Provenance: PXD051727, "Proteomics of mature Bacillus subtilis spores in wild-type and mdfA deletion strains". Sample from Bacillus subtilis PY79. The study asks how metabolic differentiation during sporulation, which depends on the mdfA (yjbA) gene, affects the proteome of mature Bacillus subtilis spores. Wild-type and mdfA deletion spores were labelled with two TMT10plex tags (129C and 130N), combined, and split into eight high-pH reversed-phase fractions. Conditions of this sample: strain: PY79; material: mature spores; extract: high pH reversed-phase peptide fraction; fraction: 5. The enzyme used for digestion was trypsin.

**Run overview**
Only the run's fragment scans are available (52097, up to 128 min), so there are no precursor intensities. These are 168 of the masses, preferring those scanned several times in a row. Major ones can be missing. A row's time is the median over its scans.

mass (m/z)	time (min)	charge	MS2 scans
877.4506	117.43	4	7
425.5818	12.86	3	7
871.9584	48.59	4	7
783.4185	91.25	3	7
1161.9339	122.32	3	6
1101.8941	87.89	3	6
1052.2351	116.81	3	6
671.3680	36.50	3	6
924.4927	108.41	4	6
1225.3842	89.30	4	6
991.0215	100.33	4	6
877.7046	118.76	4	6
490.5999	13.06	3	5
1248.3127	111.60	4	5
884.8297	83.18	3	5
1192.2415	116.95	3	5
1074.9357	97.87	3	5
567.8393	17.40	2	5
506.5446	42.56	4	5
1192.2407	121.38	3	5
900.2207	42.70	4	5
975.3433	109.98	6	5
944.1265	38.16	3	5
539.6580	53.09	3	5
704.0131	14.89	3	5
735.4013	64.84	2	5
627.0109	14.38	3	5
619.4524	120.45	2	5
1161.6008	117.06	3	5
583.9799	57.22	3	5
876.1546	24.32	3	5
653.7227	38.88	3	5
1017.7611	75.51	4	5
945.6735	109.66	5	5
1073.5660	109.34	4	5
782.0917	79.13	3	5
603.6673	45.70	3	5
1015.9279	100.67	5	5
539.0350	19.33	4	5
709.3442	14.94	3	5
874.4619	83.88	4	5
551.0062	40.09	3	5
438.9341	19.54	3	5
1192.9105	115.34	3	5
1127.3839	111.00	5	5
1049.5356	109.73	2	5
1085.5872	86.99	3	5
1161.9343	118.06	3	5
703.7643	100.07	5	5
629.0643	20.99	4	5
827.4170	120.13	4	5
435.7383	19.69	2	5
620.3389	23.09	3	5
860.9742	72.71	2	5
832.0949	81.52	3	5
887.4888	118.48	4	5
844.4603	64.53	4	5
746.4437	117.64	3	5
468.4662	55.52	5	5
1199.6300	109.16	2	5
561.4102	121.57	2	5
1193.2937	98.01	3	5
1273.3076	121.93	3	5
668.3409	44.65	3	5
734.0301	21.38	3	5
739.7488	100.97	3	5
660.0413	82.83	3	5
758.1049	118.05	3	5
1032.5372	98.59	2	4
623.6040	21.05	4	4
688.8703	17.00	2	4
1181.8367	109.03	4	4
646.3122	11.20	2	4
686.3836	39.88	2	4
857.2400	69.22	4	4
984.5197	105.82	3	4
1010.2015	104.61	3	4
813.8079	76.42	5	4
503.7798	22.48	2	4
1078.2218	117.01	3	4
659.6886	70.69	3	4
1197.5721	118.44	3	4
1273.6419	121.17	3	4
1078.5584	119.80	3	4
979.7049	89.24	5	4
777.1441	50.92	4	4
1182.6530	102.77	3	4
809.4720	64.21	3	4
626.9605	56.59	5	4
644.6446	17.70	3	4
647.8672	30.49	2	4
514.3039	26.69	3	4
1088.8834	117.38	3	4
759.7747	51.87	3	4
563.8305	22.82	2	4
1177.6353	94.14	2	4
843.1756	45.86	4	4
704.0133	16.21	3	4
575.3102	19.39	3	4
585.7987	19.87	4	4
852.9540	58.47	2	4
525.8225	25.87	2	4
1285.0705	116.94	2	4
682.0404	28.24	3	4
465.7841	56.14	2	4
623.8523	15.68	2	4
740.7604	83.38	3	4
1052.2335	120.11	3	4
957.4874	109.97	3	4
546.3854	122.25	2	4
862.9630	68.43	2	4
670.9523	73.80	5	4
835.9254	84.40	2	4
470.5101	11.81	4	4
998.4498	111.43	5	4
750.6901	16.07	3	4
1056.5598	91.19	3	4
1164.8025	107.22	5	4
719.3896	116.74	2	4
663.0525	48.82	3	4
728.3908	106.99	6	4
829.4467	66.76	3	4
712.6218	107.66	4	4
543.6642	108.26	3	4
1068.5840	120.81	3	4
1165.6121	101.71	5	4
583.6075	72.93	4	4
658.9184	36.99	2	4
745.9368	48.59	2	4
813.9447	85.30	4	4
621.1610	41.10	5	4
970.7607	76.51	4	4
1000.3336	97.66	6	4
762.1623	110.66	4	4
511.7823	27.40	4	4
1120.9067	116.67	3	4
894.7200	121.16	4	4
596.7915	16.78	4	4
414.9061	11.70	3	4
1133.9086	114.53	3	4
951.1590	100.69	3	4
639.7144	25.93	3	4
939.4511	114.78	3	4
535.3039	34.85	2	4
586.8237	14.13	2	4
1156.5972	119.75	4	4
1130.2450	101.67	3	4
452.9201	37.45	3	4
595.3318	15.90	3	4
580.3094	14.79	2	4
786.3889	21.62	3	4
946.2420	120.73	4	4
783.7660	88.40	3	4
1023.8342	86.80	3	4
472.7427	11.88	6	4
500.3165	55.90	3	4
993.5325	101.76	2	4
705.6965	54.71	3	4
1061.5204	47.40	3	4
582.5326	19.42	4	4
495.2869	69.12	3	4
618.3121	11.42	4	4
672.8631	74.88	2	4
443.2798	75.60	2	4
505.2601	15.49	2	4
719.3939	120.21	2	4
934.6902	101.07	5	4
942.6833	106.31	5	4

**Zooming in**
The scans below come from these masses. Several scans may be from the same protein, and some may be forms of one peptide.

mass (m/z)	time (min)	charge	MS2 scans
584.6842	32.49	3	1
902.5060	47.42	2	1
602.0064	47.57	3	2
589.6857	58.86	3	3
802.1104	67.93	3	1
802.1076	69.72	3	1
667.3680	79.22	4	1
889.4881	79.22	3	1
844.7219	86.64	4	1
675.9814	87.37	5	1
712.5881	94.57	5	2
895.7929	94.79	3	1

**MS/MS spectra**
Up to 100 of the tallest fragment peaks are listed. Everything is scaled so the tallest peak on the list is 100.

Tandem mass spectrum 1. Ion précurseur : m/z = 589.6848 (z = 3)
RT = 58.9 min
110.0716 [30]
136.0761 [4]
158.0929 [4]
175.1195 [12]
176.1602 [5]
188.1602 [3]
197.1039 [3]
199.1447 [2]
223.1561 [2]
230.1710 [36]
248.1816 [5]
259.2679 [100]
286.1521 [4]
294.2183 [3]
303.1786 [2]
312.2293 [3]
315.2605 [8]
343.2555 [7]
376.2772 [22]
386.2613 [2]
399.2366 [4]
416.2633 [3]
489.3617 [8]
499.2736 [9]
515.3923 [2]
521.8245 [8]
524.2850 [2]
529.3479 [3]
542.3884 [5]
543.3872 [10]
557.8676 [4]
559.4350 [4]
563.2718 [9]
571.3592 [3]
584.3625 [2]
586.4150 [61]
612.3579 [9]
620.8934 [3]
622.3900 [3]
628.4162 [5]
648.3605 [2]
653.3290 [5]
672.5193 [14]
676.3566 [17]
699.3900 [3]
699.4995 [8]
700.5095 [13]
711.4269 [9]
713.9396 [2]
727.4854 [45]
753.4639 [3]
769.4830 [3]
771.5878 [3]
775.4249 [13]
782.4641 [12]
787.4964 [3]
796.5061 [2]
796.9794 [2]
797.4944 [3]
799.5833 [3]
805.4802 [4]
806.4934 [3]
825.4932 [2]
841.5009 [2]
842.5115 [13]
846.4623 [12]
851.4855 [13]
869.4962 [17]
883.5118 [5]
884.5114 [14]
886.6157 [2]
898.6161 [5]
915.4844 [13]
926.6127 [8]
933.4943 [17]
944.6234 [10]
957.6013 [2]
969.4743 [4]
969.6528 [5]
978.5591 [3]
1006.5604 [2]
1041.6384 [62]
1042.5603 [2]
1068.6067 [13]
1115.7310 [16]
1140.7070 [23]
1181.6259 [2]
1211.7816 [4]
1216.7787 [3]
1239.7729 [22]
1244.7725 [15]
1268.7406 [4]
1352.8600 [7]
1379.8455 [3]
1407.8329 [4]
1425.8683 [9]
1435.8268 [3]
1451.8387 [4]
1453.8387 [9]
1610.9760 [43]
Fragment annotation:
175.1195 y1
524.2850 y4
653.3290 y5
294.2183 b1^2+
700.5095 b2
799.5833 b3
886.6157 b4
557.8676 b6^2+
622.3900 b7^2+
796.9794 b10^2+
158.0929 y1-17
559.4350 a1
672.5193 a2
771.5878 a3
136.0761 immonium Y
230.1710 tag ion
Suggested sequence: [+229.1629]-K[+229.1629]LVSLDEYVSR
Assignment confidence: 0.90

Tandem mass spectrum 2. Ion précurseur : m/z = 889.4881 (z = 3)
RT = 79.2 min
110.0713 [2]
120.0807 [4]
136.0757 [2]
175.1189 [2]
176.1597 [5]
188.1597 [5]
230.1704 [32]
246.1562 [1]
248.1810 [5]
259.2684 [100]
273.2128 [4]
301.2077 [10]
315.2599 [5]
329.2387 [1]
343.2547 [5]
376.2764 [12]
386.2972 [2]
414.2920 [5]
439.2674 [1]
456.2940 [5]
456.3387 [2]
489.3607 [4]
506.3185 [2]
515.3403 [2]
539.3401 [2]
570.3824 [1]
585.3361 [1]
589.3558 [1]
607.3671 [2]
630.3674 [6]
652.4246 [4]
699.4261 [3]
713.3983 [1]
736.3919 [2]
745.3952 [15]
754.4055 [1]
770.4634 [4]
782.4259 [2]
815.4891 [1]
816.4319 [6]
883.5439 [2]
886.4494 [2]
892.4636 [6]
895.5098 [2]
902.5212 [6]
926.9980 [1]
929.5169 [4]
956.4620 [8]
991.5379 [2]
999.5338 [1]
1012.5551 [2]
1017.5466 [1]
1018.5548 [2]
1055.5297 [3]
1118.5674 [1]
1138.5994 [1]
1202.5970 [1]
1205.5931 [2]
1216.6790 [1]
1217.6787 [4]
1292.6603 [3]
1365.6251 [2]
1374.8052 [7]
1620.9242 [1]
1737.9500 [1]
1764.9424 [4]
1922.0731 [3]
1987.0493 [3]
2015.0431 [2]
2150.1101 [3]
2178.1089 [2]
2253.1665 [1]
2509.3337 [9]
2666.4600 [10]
Fragment annotation:
376.2764 y1
489.3607 y2
652.4246 y3
815.4891 y4
902.5212 y5
1017.5466 y6
1374.8052 y7
1737.9500 y10
1922.0731 y12
2253.1665 y15
301.2077 b1
414.2920 b2
515.3403 b3
630.3674 b4
745.3952 b5
816.4319 b6
929.5169 b7
1292.6603 b10
1764.9424 b12
2015.0431 b14
2178.1089 b15
999.5338 y6-18
1118.5674 y15-17^2+
1012.5551 b8-18
273.2128 a1
386.2972 a2
1987.0493 a14
2150.1101 a15
2666.4600 precursor
120.0807 immonium F
136.0757 immonium Y
230.1704 tag ion
Suggested sequence: [+229.1629]-ALTDDALTFDK[+229.1629]DSYYIK[+229.1629]
Assignment confidence: 0.99

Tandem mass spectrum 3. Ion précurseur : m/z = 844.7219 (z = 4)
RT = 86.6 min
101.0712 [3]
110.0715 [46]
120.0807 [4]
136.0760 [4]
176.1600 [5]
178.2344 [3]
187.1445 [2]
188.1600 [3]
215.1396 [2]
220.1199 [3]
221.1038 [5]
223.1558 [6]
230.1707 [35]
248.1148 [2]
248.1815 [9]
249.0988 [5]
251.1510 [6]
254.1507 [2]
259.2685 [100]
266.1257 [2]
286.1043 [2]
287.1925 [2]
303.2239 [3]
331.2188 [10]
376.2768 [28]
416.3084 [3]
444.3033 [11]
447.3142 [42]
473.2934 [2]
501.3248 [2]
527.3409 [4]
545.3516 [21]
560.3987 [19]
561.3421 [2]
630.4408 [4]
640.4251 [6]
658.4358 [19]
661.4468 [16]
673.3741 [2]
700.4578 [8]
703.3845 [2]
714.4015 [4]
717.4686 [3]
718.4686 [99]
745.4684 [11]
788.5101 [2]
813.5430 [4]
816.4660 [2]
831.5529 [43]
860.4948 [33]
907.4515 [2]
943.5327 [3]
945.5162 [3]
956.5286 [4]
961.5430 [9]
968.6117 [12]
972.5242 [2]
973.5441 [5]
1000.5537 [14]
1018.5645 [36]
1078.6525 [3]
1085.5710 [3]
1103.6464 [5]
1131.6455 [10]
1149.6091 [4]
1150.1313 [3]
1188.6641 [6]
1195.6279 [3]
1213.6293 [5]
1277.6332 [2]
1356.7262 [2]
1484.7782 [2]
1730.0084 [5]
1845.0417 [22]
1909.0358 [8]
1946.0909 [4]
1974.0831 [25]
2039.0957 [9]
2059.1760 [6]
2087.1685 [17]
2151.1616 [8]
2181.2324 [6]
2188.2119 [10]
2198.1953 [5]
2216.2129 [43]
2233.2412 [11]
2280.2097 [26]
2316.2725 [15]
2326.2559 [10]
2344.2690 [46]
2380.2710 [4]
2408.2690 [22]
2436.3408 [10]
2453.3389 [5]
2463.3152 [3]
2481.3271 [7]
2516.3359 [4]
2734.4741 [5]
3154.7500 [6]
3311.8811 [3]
Fragment annotation:
376.2768 y1
447.3142 y2
560.3987 y3
661.4468 y4
718.4686 y5
831.5529 y6
968.6117 y7
2188.2119 y15
331.2188 b1
444.3033 b2
545.3516 b3
658.4358 b4
745.4684 b5
860.4948 b6
961.5430 b7
1018.5645 b8
1131.6455 b9
1188.6641 b10
1909.0358 b14
2151.1616 b16
2280.2097 b17
2408.2690 b18
700.4578 y5-18
813.5430 y6-18
1078.6525 y8-18
2181.2324 y16-64
527.3409 b3-18
640.4251 b4-18
943.5327 b7-18
1000.5537 b8-18
1730.0084 b13-64
1845.0417 b14-64
1974.0831 b15-64
2087.1685 b16-64
2216.2129 b17-64
2344.2690 b18-64
1195.6279 b18-18^2+
2481.3271 b19-64
303.2239 a1
416.3084 a2
630.4408 a4
717.4686 a5
2380.2710 a18
187.1445 LT-28 internal
215.1396 LT internal
223.1558 HL-28 internal
251.1510 HL internal
266.1257 QH internal
473.2934 K[+229.1629]D internal
703.3845 TK[+229.1629]DE internal
101.0712 immonium Q
110.0715 immonium H
230.1707 tag ion
Suggested sequence: [+229.1629]-TLTISDTGIGM[+15.9949]TK[+229.1629]DELEQHLGTIAK[+229.1629]
Assignment confidence: 0.99

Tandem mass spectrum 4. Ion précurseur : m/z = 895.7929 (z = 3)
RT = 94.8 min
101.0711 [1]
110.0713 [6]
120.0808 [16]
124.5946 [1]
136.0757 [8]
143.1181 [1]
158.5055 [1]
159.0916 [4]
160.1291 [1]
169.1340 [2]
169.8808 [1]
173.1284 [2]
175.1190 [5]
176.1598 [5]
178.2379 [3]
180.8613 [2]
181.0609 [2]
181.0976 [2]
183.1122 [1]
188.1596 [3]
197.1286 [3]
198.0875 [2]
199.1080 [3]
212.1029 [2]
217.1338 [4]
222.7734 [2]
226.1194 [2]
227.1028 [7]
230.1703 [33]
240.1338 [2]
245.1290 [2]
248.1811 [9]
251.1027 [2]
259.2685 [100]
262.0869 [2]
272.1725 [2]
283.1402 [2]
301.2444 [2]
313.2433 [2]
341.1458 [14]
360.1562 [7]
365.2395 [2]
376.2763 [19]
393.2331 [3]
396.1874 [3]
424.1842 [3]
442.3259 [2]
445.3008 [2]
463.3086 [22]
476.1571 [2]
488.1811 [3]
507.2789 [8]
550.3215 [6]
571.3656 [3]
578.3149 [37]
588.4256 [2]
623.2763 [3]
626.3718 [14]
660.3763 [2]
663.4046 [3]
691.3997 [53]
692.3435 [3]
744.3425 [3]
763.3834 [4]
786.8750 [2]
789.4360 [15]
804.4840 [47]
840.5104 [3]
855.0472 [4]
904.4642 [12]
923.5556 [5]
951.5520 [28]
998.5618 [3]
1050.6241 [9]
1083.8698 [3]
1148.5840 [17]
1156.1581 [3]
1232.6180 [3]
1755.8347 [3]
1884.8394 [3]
Fragment annotation:
376.2763 y1
463.3086 y2
626.3718 y3
789.4360 y4
904.4642 y5
1148.5840 y7
393.2331 b1
507.2789 b2
578.3149 b3
691.3997 b4
804.4840 b5
951.5520 b6
1050.6241 b7
445.3008 y2-18
365.2395 a1
550.3215 a3
663.4046 a4
923.5556 a6
169.1340 VP-28 internal
197.1286 VP internal
199.1080 PE-28 internal
217.1338 PF-28 internal
227.1028 PE internal
245.1290 PF internal
251.1027 YS internal
262.0869 NM[+15.9949] internal
341.1458 PEN internal
360.1562 PFD internal
488.1811 PENM[+15.9949] internal
120.0808 immonium F
136.0757 immonium Y
230.1703 tag ion
Suggested sequence: [+229.1629]-YNAILFVPENM[+15.9949]PFDYYSK[+229.1629]
Assignment confidence: 0.99

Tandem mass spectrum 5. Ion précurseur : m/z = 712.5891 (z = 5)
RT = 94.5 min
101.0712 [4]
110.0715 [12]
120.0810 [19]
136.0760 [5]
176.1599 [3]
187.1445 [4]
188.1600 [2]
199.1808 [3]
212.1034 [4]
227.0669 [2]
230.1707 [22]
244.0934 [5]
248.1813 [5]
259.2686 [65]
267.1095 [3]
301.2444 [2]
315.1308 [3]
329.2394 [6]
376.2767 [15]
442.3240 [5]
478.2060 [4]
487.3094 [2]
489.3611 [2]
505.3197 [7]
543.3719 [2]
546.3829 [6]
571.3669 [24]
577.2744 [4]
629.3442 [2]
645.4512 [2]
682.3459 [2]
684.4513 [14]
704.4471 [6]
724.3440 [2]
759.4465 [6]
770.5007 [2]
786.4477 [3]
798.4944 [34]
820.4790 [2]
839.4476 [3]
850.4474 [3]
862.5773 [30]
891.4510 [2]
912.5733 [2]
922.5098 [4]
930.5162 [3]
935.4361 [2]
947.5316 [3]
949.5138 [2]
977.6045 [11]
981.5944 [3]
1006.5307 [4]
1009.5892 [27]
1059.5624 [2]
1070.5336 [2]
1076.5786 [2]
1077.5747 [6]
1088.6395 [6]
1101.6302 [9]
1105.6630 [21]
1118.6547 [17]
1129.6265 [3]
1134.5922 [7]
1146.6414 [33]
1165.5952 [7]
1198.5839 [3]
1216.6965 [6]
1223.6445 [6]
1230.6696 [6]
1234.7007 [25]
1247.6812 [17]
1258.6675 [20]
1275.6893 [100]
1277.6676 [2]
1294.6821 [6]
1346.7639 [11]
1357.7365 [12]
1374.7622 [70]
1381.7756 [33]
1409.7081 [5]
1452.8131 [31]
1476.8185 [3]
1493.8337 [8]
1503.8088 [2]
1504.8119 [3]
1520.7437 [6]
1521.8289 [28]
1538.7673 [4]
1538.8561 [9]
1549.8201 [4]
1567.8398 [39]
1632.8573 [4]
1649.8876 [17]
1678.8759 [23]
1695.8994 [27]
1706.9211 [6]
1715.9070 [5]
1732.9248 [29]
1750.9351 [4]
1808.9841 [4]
Fragment annotation:
376.2767 y1
505.3197 y2
862.5773 y3
977.6045 y4
1105.6630 y5
1234.7007 y6
1381.7756 y7
1452.8131 y8
1567.8398 y9
1695.8994 y10
1808.9841 y11
1077.5747 y23^3+
329.2394 b1
442.3240 b2
571.3669 b3
684.4513 b4
798.4944 b5
1009.5892 b7
1146.6414 b8
1275.6893 b9
1374.7622 b10
1521.8289 b11
1649.8876 b12
1750.9351 b13
487.3094 y2-18
1088.6395 y5-17
1216.6965 y6-18
1549.8201 y9-18
1678.8759 y10-17
839.4476 y10-18^2+
1129.6265 b8-17
1258.6675 b9-17
629.3442 b9-18^2+
1357.7365 b10-17
1503.8088 b11-18
1504.8119 b11-17
1632.8573 b12-17
1732.9248 b13-18
301.2444 a1
543.3719 a3
770.5007 a5
981.5944 a7
1118.6547 a8
1346.7639 a10
1493.8337 a11
212.1034 NP internal
244.0934 QD internal
267.1095 HE internal
315.1308 QDA internal
478.2060 PNHE internal
577.2744 PNHEV internal
724.3440 PNHEVF internal
101.0712 immonium Q
110.0715 immonium H
120.0810 immonium F
230.1707 tag ion
Suggested sequence: [+229.1629]-VLEINPNHEVFQTLQDAFEQDK[+229.1629]EK[+229.1629]
Assignment confidence: 0.99

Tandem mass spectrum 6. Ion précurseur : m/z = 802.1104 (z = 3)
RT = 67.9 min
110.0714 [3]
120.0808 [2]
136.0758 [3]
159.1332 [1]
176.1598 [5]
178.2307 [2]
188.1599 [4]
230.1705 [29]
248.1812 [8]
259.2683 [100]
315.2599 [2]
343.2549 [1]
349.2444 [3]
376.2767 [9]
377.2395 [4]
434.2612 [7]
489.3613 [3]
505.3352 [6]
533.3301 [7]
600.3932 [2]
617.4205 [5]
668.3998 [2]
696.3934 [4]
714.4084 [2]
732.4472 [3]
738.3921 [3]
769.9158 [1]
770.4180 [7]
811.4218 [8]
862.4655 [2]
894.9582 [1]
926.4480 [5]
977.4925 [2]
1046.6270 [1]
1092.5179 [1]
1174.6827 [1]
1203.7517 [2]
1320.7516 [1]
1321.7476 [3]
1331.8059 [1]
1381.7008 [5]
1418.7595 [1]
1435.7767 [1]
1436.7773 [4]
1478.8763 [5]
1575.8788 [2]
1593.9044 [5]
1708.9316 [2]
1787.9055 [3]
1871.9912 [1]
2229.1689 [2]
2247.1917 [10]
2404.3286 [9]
Fragment annotation:
376.2767 y1
489.3613 y2
617.4205 y3
732.4472 y4
1203.7517 y6
1331.8059 y8
1478.8763 y9
1593.9044 y10
1708.9316 y11
1871.9912 y12
377.2395 b1
434.2612 b2
533.3301 b3
696.3934 b4
811.4218 b5
926.4480 b6
1787.9055 b12
600.3932 y3-17
349.2444 a1
505.3352 a3
668.3998 a4
2404.3286 precursor
120.0808 immonium F
136.0758 immonium Y
230.1705 tag ion
Suggested sequence: [+229.1629]-FGVYN[+0.9840]DFGANK[+229.1629]DQLK[+229.1629]
Assignment confidence: 0.99

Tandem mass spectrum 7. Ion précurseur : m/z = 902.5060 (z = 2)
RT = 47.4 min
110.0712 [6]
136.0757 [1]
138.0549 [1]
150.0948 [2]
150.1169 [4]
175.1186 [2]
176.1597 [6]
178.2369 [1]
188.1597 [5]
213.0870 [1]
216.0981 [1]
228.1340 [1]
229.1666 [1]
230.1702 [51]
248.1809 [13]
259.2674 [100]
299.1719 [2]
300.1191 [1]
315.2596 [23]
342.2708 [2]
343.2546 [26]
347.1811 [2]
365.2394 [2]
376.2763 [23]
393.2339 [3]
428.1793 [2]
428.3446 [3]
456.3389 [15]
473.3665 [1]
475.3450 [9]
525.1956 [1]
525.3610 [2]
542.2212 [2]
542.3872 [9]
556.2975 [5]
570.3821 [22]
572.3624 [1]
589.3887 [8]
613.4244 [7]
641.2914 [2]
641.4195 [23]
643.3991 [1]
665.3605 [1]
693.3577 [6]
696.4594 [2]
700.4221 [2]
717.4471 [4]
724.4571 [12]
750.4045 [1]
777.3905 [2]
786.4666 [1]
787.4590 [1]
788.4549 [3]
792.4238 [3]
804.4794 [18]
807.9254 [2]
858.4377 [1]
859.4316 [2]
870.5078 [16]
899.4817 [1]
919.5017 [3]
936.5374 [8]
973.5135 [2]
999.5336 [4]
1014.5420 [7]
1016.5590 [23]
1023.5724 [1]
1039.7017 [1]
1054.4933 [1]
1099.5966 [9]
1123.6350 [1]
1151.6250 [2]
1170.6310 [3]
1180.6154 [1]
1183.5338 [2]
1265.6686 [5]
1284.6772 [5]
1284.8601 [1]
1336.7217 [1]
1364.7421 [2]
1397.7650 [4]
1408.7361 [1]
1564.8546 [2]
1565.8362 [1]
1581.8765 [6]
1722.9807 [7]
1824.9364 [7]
Fragment annotation:
376.2763 y1
475.3450 y2
589.3887 y3
717.4471 y4
804.4794 y5
919.5017 y6
1016.5590 y7
343.2546 b1
456.3389 b2
570.3821 b3
641.4195 b4
788.4549 b5
572.3624 y3-17
700.4221 y4-17
786.4666 y5-18
787.4590 y5-17
999.5336 y7-17
1099.5966 y8-64
1170.6310 y9-64
1284.6772 y10-64
1397.7650 y11-64
724.4571 b5-64
936.5374 b7-64
1023.5724 b8-64
1151.6250 b9-64
1265.6686 b10-64
1364.7421 b11-64
315.2596 a1
428.3446 a2
542.3872 a3
613.4244 a4
870.5078 precursor-64^2+
299.1719 LNA internal
300.1191 PDS internal
428.1793 PDSQ internal
542.2212 PDSQN internal
641.2914 PDSQNV internal
230.1702 tag ion
Suggested sequence: [+229.1629]-ILNAM[+15.9949]PDSQNVK[+229.1629]
Assignment confidence: 0.99

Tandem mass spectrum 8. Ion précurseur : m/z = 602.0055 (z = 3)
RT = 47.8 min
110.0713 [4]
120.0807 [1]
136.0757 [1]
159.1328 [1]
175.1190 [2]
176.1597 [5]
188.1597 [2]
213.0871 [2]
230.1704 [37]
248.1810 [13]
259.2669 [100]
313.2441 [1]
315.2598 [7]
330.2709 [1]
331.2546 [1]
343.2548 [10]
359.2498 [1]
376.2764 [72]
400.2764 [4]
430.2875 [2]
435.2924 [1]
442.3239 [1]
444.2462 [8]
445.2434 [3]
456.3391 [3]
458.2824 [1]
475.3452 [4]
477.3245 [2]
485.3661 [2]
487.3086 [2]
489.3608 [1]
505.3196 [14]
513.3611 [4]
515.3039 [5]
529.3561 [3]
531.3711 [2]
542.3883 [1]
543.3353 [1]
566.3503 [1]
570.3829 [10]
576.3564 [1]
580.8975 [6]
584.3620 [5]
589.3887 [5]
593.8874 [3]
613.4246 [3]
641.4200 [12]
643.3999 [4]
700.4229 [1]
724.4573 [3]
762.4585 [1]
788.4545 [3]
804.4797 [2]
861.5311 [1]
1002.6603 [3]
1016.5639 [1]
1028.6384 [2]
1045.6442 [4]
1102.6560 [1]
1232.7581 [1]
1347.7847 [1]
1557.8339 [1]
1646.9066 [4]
Same neutral mass as scan 7, in a different charge state and at about the same time. The peaks in common include that scan's b3, b4, b5, y1, y2, y3, y5 and y7.
Fragment annotation:
376.2764 y1
475.3452 y2
589.3887 y3
804.4797 y5
1016.5639 y7
343.2548 b1
456.3391 b2
570.3829 b3
641.4200 b4
788.4545 b5
359.2498 y1-17
700.4229 y4-17
724.4573 b5-64
315.2598 a1
542.3883 a3
613.4246 a4
230.1704 tag ion
Suggested sequence: [+229.1629]-ILNAM[+15.9949]PDSQNVK[+229.1629]
Assignment confidence: 0.99

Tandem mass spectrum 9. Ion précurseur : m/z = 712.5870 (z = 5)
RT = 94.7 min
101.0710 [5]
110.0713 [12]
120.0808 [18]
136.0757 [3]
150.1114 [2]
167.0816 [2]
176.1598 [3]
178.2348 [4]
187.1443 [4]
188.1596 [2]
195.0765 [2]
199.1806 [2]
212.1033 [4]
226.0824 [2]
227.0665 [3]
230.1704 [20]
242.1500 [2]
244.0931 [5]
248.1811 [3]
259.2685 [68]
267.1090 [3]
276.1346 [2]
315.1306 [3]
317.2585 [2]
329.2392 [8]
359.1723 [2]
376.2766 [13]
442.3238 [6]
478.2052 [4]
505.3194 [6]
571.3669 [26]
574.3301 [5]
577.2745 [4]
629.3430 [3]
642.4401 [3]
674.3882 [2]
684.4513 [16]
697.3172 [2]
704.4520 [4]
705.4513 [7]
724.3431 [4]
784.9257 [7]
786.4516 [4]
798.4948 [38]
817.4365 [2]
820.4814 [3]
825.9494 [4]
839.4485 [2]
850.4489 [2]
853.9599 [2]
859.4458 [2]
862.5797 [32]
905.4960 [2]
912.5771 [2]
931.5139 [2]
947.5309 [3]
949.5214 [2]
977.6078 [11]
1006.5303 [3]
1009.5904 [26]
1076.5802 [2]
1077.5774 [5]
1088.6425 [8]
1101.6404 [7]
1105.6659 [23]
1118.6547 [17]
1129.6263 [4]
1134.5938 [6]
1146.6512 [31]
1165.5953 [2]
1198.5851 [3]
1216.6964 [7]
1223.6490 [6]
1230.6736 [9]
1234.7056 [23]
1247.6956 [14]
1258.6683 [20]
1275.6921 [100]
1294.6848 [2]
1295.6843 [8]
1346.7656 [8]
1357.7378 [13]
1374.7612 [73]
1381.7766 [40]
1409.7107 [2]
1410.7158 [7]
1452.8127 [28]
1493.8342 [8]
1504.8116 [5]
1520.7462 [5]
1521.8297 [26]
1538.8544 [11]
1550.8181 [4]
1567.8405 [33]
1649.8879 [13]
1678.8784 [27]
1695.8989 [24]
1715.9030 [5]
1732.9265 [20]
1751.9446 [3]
Same precursor as scan 5 and at about the same time. Shared peaks include scan 5's y3, y4, y5, y6, y7, y8, y9 and y10.
Fragment annotation:
376.2766 y1
505.3194 y2
862.5797 y3
977.6078 y4
1105.6659 y5
1234.7056 y6
1381.7766 y7
1452.8127 y8
1567.8405 y9
1695.8989 y10
329.2392 b1
442.3238 b2
571.3669 b3
684.4513 b4
798.4948 b5
1009.5904 b7
1146.6512 b8
1275.6921 b9
1374.7612 b10
1521.8297 b11
1649.8879 b12
1088.6425 y5-17
1216.6964 y6-18
1550.8181 y9-17
1678.8784 y10-17
839.4485 y10-18^2+
1129.6263 b8-17
1258.6683 b9-17
629.3430 b9-18^2+
1357.7378 b10-17
1504.8116 b11-17
1732.9265 b13-18
1118.6547 a8
1247.6956 a9
1346.7656 a10
1493.8342 a11
212.1033 NP internal
242.1500 LQ internal
244.0931 QD internal
267.1090 HE internal
276.1346 FQ internal
315.1306 QDA internal
478.2052 PNHE internal
577.2745 PNHEV internal
724.3431 PNHEVF internal
101.0710 immonium Q
110.0713 immonium H
120.0808 immonium F
230.1704 tag ion
Suggested sequence: [+229.1629]-VLEINPNHEVFQTLQDAFEQDK[+229.1629]EK[+229.1629]
Assignment confidence: 0.99

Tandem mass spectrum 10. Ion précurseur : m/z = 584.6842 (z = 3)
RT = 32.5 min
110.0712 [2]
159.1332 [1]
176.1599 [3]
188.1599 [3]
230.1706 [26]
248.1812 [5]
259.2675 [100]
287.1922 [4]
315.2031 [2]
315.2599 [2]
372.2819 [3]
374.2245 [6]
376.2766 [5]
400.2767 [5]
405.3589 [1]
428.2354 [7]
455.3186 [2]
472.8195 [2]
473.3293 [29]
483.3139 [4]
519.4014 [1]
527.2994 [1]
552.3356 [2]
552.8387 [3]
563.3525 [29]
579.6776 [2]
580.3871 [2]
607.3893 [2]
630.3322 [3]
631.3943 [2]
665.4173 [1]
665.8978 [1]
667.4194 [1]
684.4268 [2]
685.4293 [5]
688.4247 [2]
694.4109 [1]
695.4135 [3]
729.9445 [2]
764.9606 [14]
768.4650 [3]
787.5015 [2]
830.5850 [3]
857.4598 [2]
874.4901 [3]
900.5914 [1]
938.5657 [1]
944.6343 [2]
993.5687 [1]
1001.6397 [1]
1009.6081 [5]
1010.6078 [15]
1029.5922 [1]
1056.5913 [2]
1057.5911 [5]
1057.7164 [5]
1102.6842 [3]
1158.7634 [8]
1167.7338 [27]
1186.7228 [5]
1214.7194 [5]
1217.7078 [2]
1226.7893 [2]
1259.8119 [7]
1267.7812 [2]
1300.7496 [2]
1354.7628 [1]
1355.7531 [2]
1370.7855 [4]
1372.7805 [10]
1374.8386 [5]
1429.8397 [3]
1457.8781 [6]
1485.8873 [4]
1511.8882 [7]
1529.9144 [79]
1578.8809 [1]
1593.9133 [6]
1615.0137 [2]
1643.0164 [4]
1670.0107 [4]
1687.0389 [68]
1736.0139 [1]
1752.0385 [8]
Fragment annotation:
376.2766 y1
473.3293 y2
830.5850 y3
944.6343 y4
472.8195 y4^2+
1057.7164 y5
1158.7634 y6
1259.8119 y7
1374.8386 y8
455.3186 y2-18
428.2354 b2-64
630.3322 b4-64
857.4598 b6-64
1214.7194 b7-64
230.1706 tag ion
Suggested sequence: [+229.1629]-M[+15.9949]DTTINK[+229.1629]PK[+229.1629] with an M+1 precursor
Assignment confidence: 0.90

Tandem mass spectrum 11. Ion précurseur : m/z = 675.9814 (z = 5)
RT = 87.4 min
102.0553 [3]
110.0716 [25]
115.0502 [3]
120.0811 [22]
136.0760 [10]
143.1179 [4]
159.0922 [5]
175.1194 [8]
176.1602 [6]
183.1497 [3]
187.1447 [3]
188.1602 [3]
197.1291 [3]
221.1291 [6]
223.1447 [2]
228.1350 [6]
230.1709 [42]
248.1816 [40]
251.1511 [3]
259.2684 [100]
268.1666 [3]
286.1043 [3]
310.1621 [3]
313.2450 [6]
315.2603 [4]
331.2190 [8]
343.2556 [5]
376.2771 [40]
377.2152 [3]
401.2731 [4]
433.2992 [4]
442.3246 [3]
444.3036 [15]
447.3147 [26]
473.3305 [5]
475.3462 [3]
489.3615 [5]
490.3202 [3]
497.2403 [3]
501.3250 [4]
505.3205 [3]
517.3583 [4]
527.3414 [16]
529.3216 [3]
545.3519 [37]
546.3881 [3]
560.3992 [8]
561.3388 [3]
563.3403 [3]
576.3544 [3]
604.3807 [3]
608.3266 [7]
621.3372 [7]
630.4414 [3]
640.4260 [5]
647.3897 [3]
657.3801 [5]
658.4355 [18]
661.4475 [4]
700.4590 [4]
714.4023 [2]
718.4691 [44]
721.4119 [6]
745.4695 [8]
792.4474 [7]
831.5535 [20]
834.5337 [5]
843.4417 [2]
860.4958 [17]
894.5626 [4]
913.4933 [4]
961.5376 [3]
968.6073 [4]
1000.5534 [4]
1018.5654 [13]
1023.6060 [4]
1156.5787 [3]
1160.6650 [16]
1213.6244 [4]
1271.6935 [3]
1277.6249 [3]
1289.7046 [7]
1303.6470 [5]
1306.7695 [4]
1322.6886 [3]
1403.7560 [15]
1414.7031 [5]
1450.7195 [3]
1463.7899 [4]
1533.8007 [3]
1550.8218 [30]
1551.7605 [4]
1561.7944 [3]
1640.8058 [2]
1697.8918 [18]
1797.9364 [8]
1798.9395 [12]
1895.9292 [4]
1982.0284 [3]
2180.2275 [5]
The same neutral mass as scan 3, at another charge. Shared peaks include that scan's b8, y1, y2, y3, y4, y5, y6 and y7.
Fragment annotation:
376.2771 y1
447.3147 y2
560.3992 y3
661.4475 y4
718.4691 y5
831.5535 y6
968.6073 y7
331.2190 b1
444.3036 b2
545.3519 b3
658.4355 b4
745.4695 b5
860.4958 b6
961.5376 b7
1018.5654 b8
700.4590 y5-18
527.3414 b3-18
640.4260 b4-18
1000.5534 b8-18
517.3583 a3
630.4414 a4
228.1350 GIG internal
102.0553 immonium E
110.0716 immonium H
230.1709 tag ion
Suggested sequence: [+229.1629]-TLTISDTGIGM[+15.9949]TK[+229.1629]DELEQHLGTIAK[+229.1629]
Assignment confidence: 0.99

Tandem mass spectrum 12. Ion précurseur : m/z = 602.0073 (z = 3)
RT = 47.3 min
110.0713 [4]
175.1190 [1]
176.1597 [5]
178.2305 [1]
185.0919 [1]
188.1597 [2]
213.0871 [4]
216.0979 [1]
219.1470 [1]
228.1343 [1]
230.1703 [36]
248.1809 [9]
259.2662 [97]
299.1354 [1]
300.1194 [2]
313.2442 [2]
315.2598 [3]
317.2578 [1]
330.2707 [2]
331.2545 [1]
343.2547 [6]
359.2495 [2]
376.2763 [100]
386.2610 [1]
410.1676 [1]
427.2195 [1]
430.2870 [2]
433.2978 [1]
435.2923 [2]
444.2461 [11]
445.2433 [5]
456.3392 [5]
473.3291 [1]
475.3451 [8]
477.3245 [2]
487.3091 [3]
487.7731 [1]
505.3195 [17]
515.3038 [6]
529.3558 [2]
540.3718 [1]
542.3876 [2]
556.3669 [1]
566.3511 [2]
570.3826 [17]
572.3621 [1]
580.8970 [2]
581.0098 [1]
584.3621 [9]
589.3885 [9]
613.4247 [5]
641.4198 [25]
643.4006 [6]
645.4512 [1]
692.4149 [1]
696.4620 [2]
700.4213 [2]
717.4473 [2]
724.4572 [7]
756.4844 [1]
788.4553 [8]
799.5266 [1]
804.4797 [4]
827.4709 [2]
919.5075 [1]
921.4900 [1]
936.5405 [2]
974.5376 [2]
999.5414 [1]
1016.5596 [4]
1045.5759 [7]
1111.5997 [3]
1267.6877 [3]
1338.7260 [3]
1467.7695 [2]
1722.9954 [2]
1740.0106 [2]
The same neutral mass as scan 7, at another charge and at about the same time. Shared peaks include that scan's b5, y1, y2, y3, y4, y5, y6 and y7.
Fragment annotation:
376.2763 y1
475.3451 y2
589.3885 y3
717.4473 y4
804.4797 y5
919.5075 y6
1016.5596 y7
343.2547 b1
456.3392 b2
570.3826 b3
641.4198 b4
788.4553 b5
359.2495 y1-17
572.3621 y3-17
700.4213 y4-17
999.5414 y7-17
724.4572 b5-64
936.5405 b7-64
315.2598 a1
542.3876 a3
613.4247 a4
185.0919 PD-28 internal
213.0871 PD internal
216.0979 SQ internal
228.1343 LN internal
300.1194 PDS internal
230.1703 tag ion
Suggested sequence: [+229.1629]-ILNAM[+15.9949]PDSQNVK[+229.1629]
Assignment confidence: 0.99

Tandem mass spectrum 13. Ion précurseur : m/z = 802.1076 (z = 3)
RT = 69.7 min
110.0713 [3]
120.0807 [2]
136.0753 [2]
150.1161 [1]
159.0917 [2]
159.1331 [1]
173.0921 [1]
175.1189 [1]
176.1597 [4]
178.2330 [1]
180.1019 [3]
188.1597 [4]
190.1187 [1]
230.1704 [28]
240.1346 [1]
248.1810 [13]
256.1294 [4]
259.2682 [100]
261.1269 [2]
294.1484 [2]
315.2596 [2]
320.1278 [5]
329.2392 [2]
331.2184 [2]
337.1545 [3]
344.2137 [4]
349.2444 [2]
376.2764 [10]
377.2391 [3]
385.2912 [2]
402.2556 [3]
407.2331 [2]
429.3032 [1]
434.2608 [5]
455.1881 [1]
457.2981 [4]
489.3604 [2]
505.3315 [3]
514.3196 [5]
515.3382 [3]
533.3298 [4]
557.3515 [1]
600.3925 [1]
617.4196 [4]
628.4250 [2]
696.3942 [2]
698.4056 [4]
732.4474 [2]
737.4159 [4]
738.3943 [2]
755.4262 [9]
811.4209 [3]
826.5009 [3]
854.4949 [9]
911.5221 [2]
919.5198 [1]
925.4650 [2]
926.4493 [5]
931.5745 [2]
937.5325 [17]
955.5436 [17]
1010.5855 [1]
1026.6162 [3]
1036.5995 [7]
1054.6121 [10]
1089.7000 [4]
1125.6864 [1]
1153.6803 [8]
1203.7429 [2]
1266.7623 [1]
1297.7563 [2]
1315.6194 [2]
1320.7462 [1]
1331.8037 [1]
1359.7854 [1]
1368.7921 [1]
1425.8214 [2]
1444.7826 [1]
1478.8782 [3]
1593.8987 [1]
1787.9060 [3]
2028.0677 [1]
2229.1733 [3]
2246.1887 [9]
Same precursor as scan 6, but 2 min later. The peaks in common include that scan's y1, y2, y3, y4, y6, y8, y9 and y10.
Fragment annotation:
376.2764 y1
489.3604 y2
617.4196 y3
732.4474 y4
1089.7000 y5
1203.7429 y6
1331.8037 y8
1478.8782 y9
1593.8987 y10
2028.0677 y14
377.2391 b1
434.2608 b2
533.3298 b3
696.3942 b4
811.4209 b5
926.4493 b6
1315.6194 b10
1787.9060 b12
600.3925 y3-17
349.2444 a1
505.3315 a3
120.0807 immonium F
136.0753 immonium Y
230.1704 tag ion
Suggested sequence: [+229.1629]-FGVYN[+0.9840]DFGANK[+229.1629]DQLK[+229.1629]
Assignment confidence: 0.99

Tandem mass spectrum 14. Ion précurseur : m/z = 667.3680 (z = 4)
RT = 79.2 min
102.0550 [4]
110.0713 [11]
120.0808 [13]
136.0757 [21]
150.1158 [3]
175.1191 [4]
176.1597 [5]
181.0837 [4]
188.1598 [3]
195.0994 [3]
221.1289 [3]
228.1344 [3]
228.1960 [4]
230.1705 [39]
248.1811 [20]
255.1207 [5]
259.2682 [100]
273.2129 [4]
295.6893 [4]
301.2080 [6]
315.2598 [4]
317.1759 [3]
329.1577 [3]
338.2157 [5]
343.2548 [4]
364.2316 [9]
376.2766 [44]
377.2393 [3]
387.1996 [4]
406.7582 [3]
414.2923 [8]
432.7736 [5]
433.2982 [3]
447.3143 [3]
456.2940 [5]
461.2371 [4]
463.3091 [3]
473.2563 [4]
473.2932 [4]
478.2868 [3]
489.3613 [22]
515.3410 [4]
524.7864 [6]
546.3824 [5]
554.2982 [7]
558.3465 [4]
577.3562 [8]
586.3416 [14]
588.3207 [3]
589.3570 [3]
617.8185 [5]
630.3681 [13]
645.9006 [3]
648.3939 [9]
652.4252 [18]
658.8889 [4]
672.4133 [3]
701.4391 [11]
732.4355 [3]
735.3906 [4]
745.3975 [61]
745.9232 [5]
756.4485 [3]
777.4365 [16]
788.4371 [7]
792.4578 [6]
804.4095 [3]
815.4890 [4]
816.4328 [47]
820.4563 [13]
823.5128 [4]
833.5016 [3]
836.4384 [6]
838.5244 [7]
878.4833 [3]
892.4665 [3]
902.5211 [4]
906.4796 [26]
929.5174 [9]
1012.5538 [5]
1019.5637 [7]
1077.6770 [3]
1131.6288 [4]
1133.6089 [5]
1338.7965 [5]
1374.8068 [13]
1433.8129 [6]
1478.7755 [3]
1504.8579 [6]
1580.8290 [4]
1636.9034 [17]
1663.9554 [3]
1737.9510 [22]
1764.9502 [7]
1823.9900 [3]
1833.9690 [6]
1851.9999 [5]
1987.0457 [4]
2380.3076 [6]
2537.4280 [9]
The same neutral mass as scan 2, at another charge and at about the same time. Shared peaks include scan 2's b12, y1, y2, y3, y4, y5, y7 and y10.
Fragment annotation:
376.2766 y1
489.3613 y2
652.4252 y3
815.4890 y4
902.5211 y5
1374.8068 y7
1636.9034 y9
1737.9510 y10
301.2080 b1
414.2923 b2
515.3410 b3
630.3681 b4
745.3975 b5
816.4328 b6
929.5174 b7
1764.9502 b12
1012.5538 b8-18
1833.9690 b13-18
273.2129 a1
788.4371 a6
588.3207 DK[+229.1629]D internal
735.3906 FDK[+229.1629]D internal
120.0808 immonium F
136.0757 immonium Y
230.1705 tag ion
Suggested sequence: [+229.1629]-ALTDDALTFDK[+229.1629]DSYYIK[+229.1629]
Assignment confidence: 0.99

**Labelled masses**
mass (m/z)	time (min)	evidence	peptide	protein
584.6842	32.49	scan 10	[+229.1629]-M[+15.9949]DTTINK[+229.1629]PK[+229.1629] with an M+1 precursor	htpG
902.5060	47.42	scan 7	[+229.1629]-ILNAM[+15.9949]PDSQNVK[+229.1629]	htpG
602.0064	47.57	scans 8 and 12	[+229.1629]-ILNAM[+15.9949]PDSQNVK[+229.1629]	htpG
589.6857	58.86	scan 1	[+229.1629]-K[+229.1629]LVSLDEYVSR	htpG
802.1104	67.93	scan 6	[+229.1629]-FGVYN[+0.9840]DFGANK[+229.1629]DQLK[+229.1629]	htpG
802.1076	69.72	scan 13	[+229.1629]-FGVYN[+0.9840]DFGANK[+229.1629]DQLK[+229.1629]	htpG
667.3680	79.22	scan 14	[+229.1629]-ALTDDALTFDK[+229.1629]DSYYIK[+229.1629]	htpG
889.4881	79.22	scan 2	[+229.1629]-ALTDDALTFDK[+229.1629]DSYYIK[+229.1629]	htpG
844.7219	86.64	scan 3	[+229.1629]-TLTISDTGIGM[+15.9949]TK[+229.1629]DELEQHLGTIAK[+229.1629]	htpG
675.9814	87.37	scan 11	[+229.1629]-TLTISDTGIGM[+15.9949]TK[+229.1629]DELEQHLGTIAK[+229.1629]	htpG
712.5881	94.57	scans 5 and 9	[+229.1629]-VLEINPNHEVFQTLQDAFEQDK[+229.1629]EK[+229.1629]	htpG
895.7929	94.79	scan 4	[+229.1629]-YNAILFVPENM[+15.9949]PFDYYSK[+229.1629]	htpG

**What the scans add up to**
- Scans 1, 2, 3, 4, 5, 6, 7, 8, 9, 10, 11, 12, 13 and 14: 8 peptides of Chaperone protein HtpG (htpG, P46208). These scans cover residues 47-63, 72-96, 208-216, 279-296, 389-403, 415-425, 553-564 and 568-591 of its 626 residues.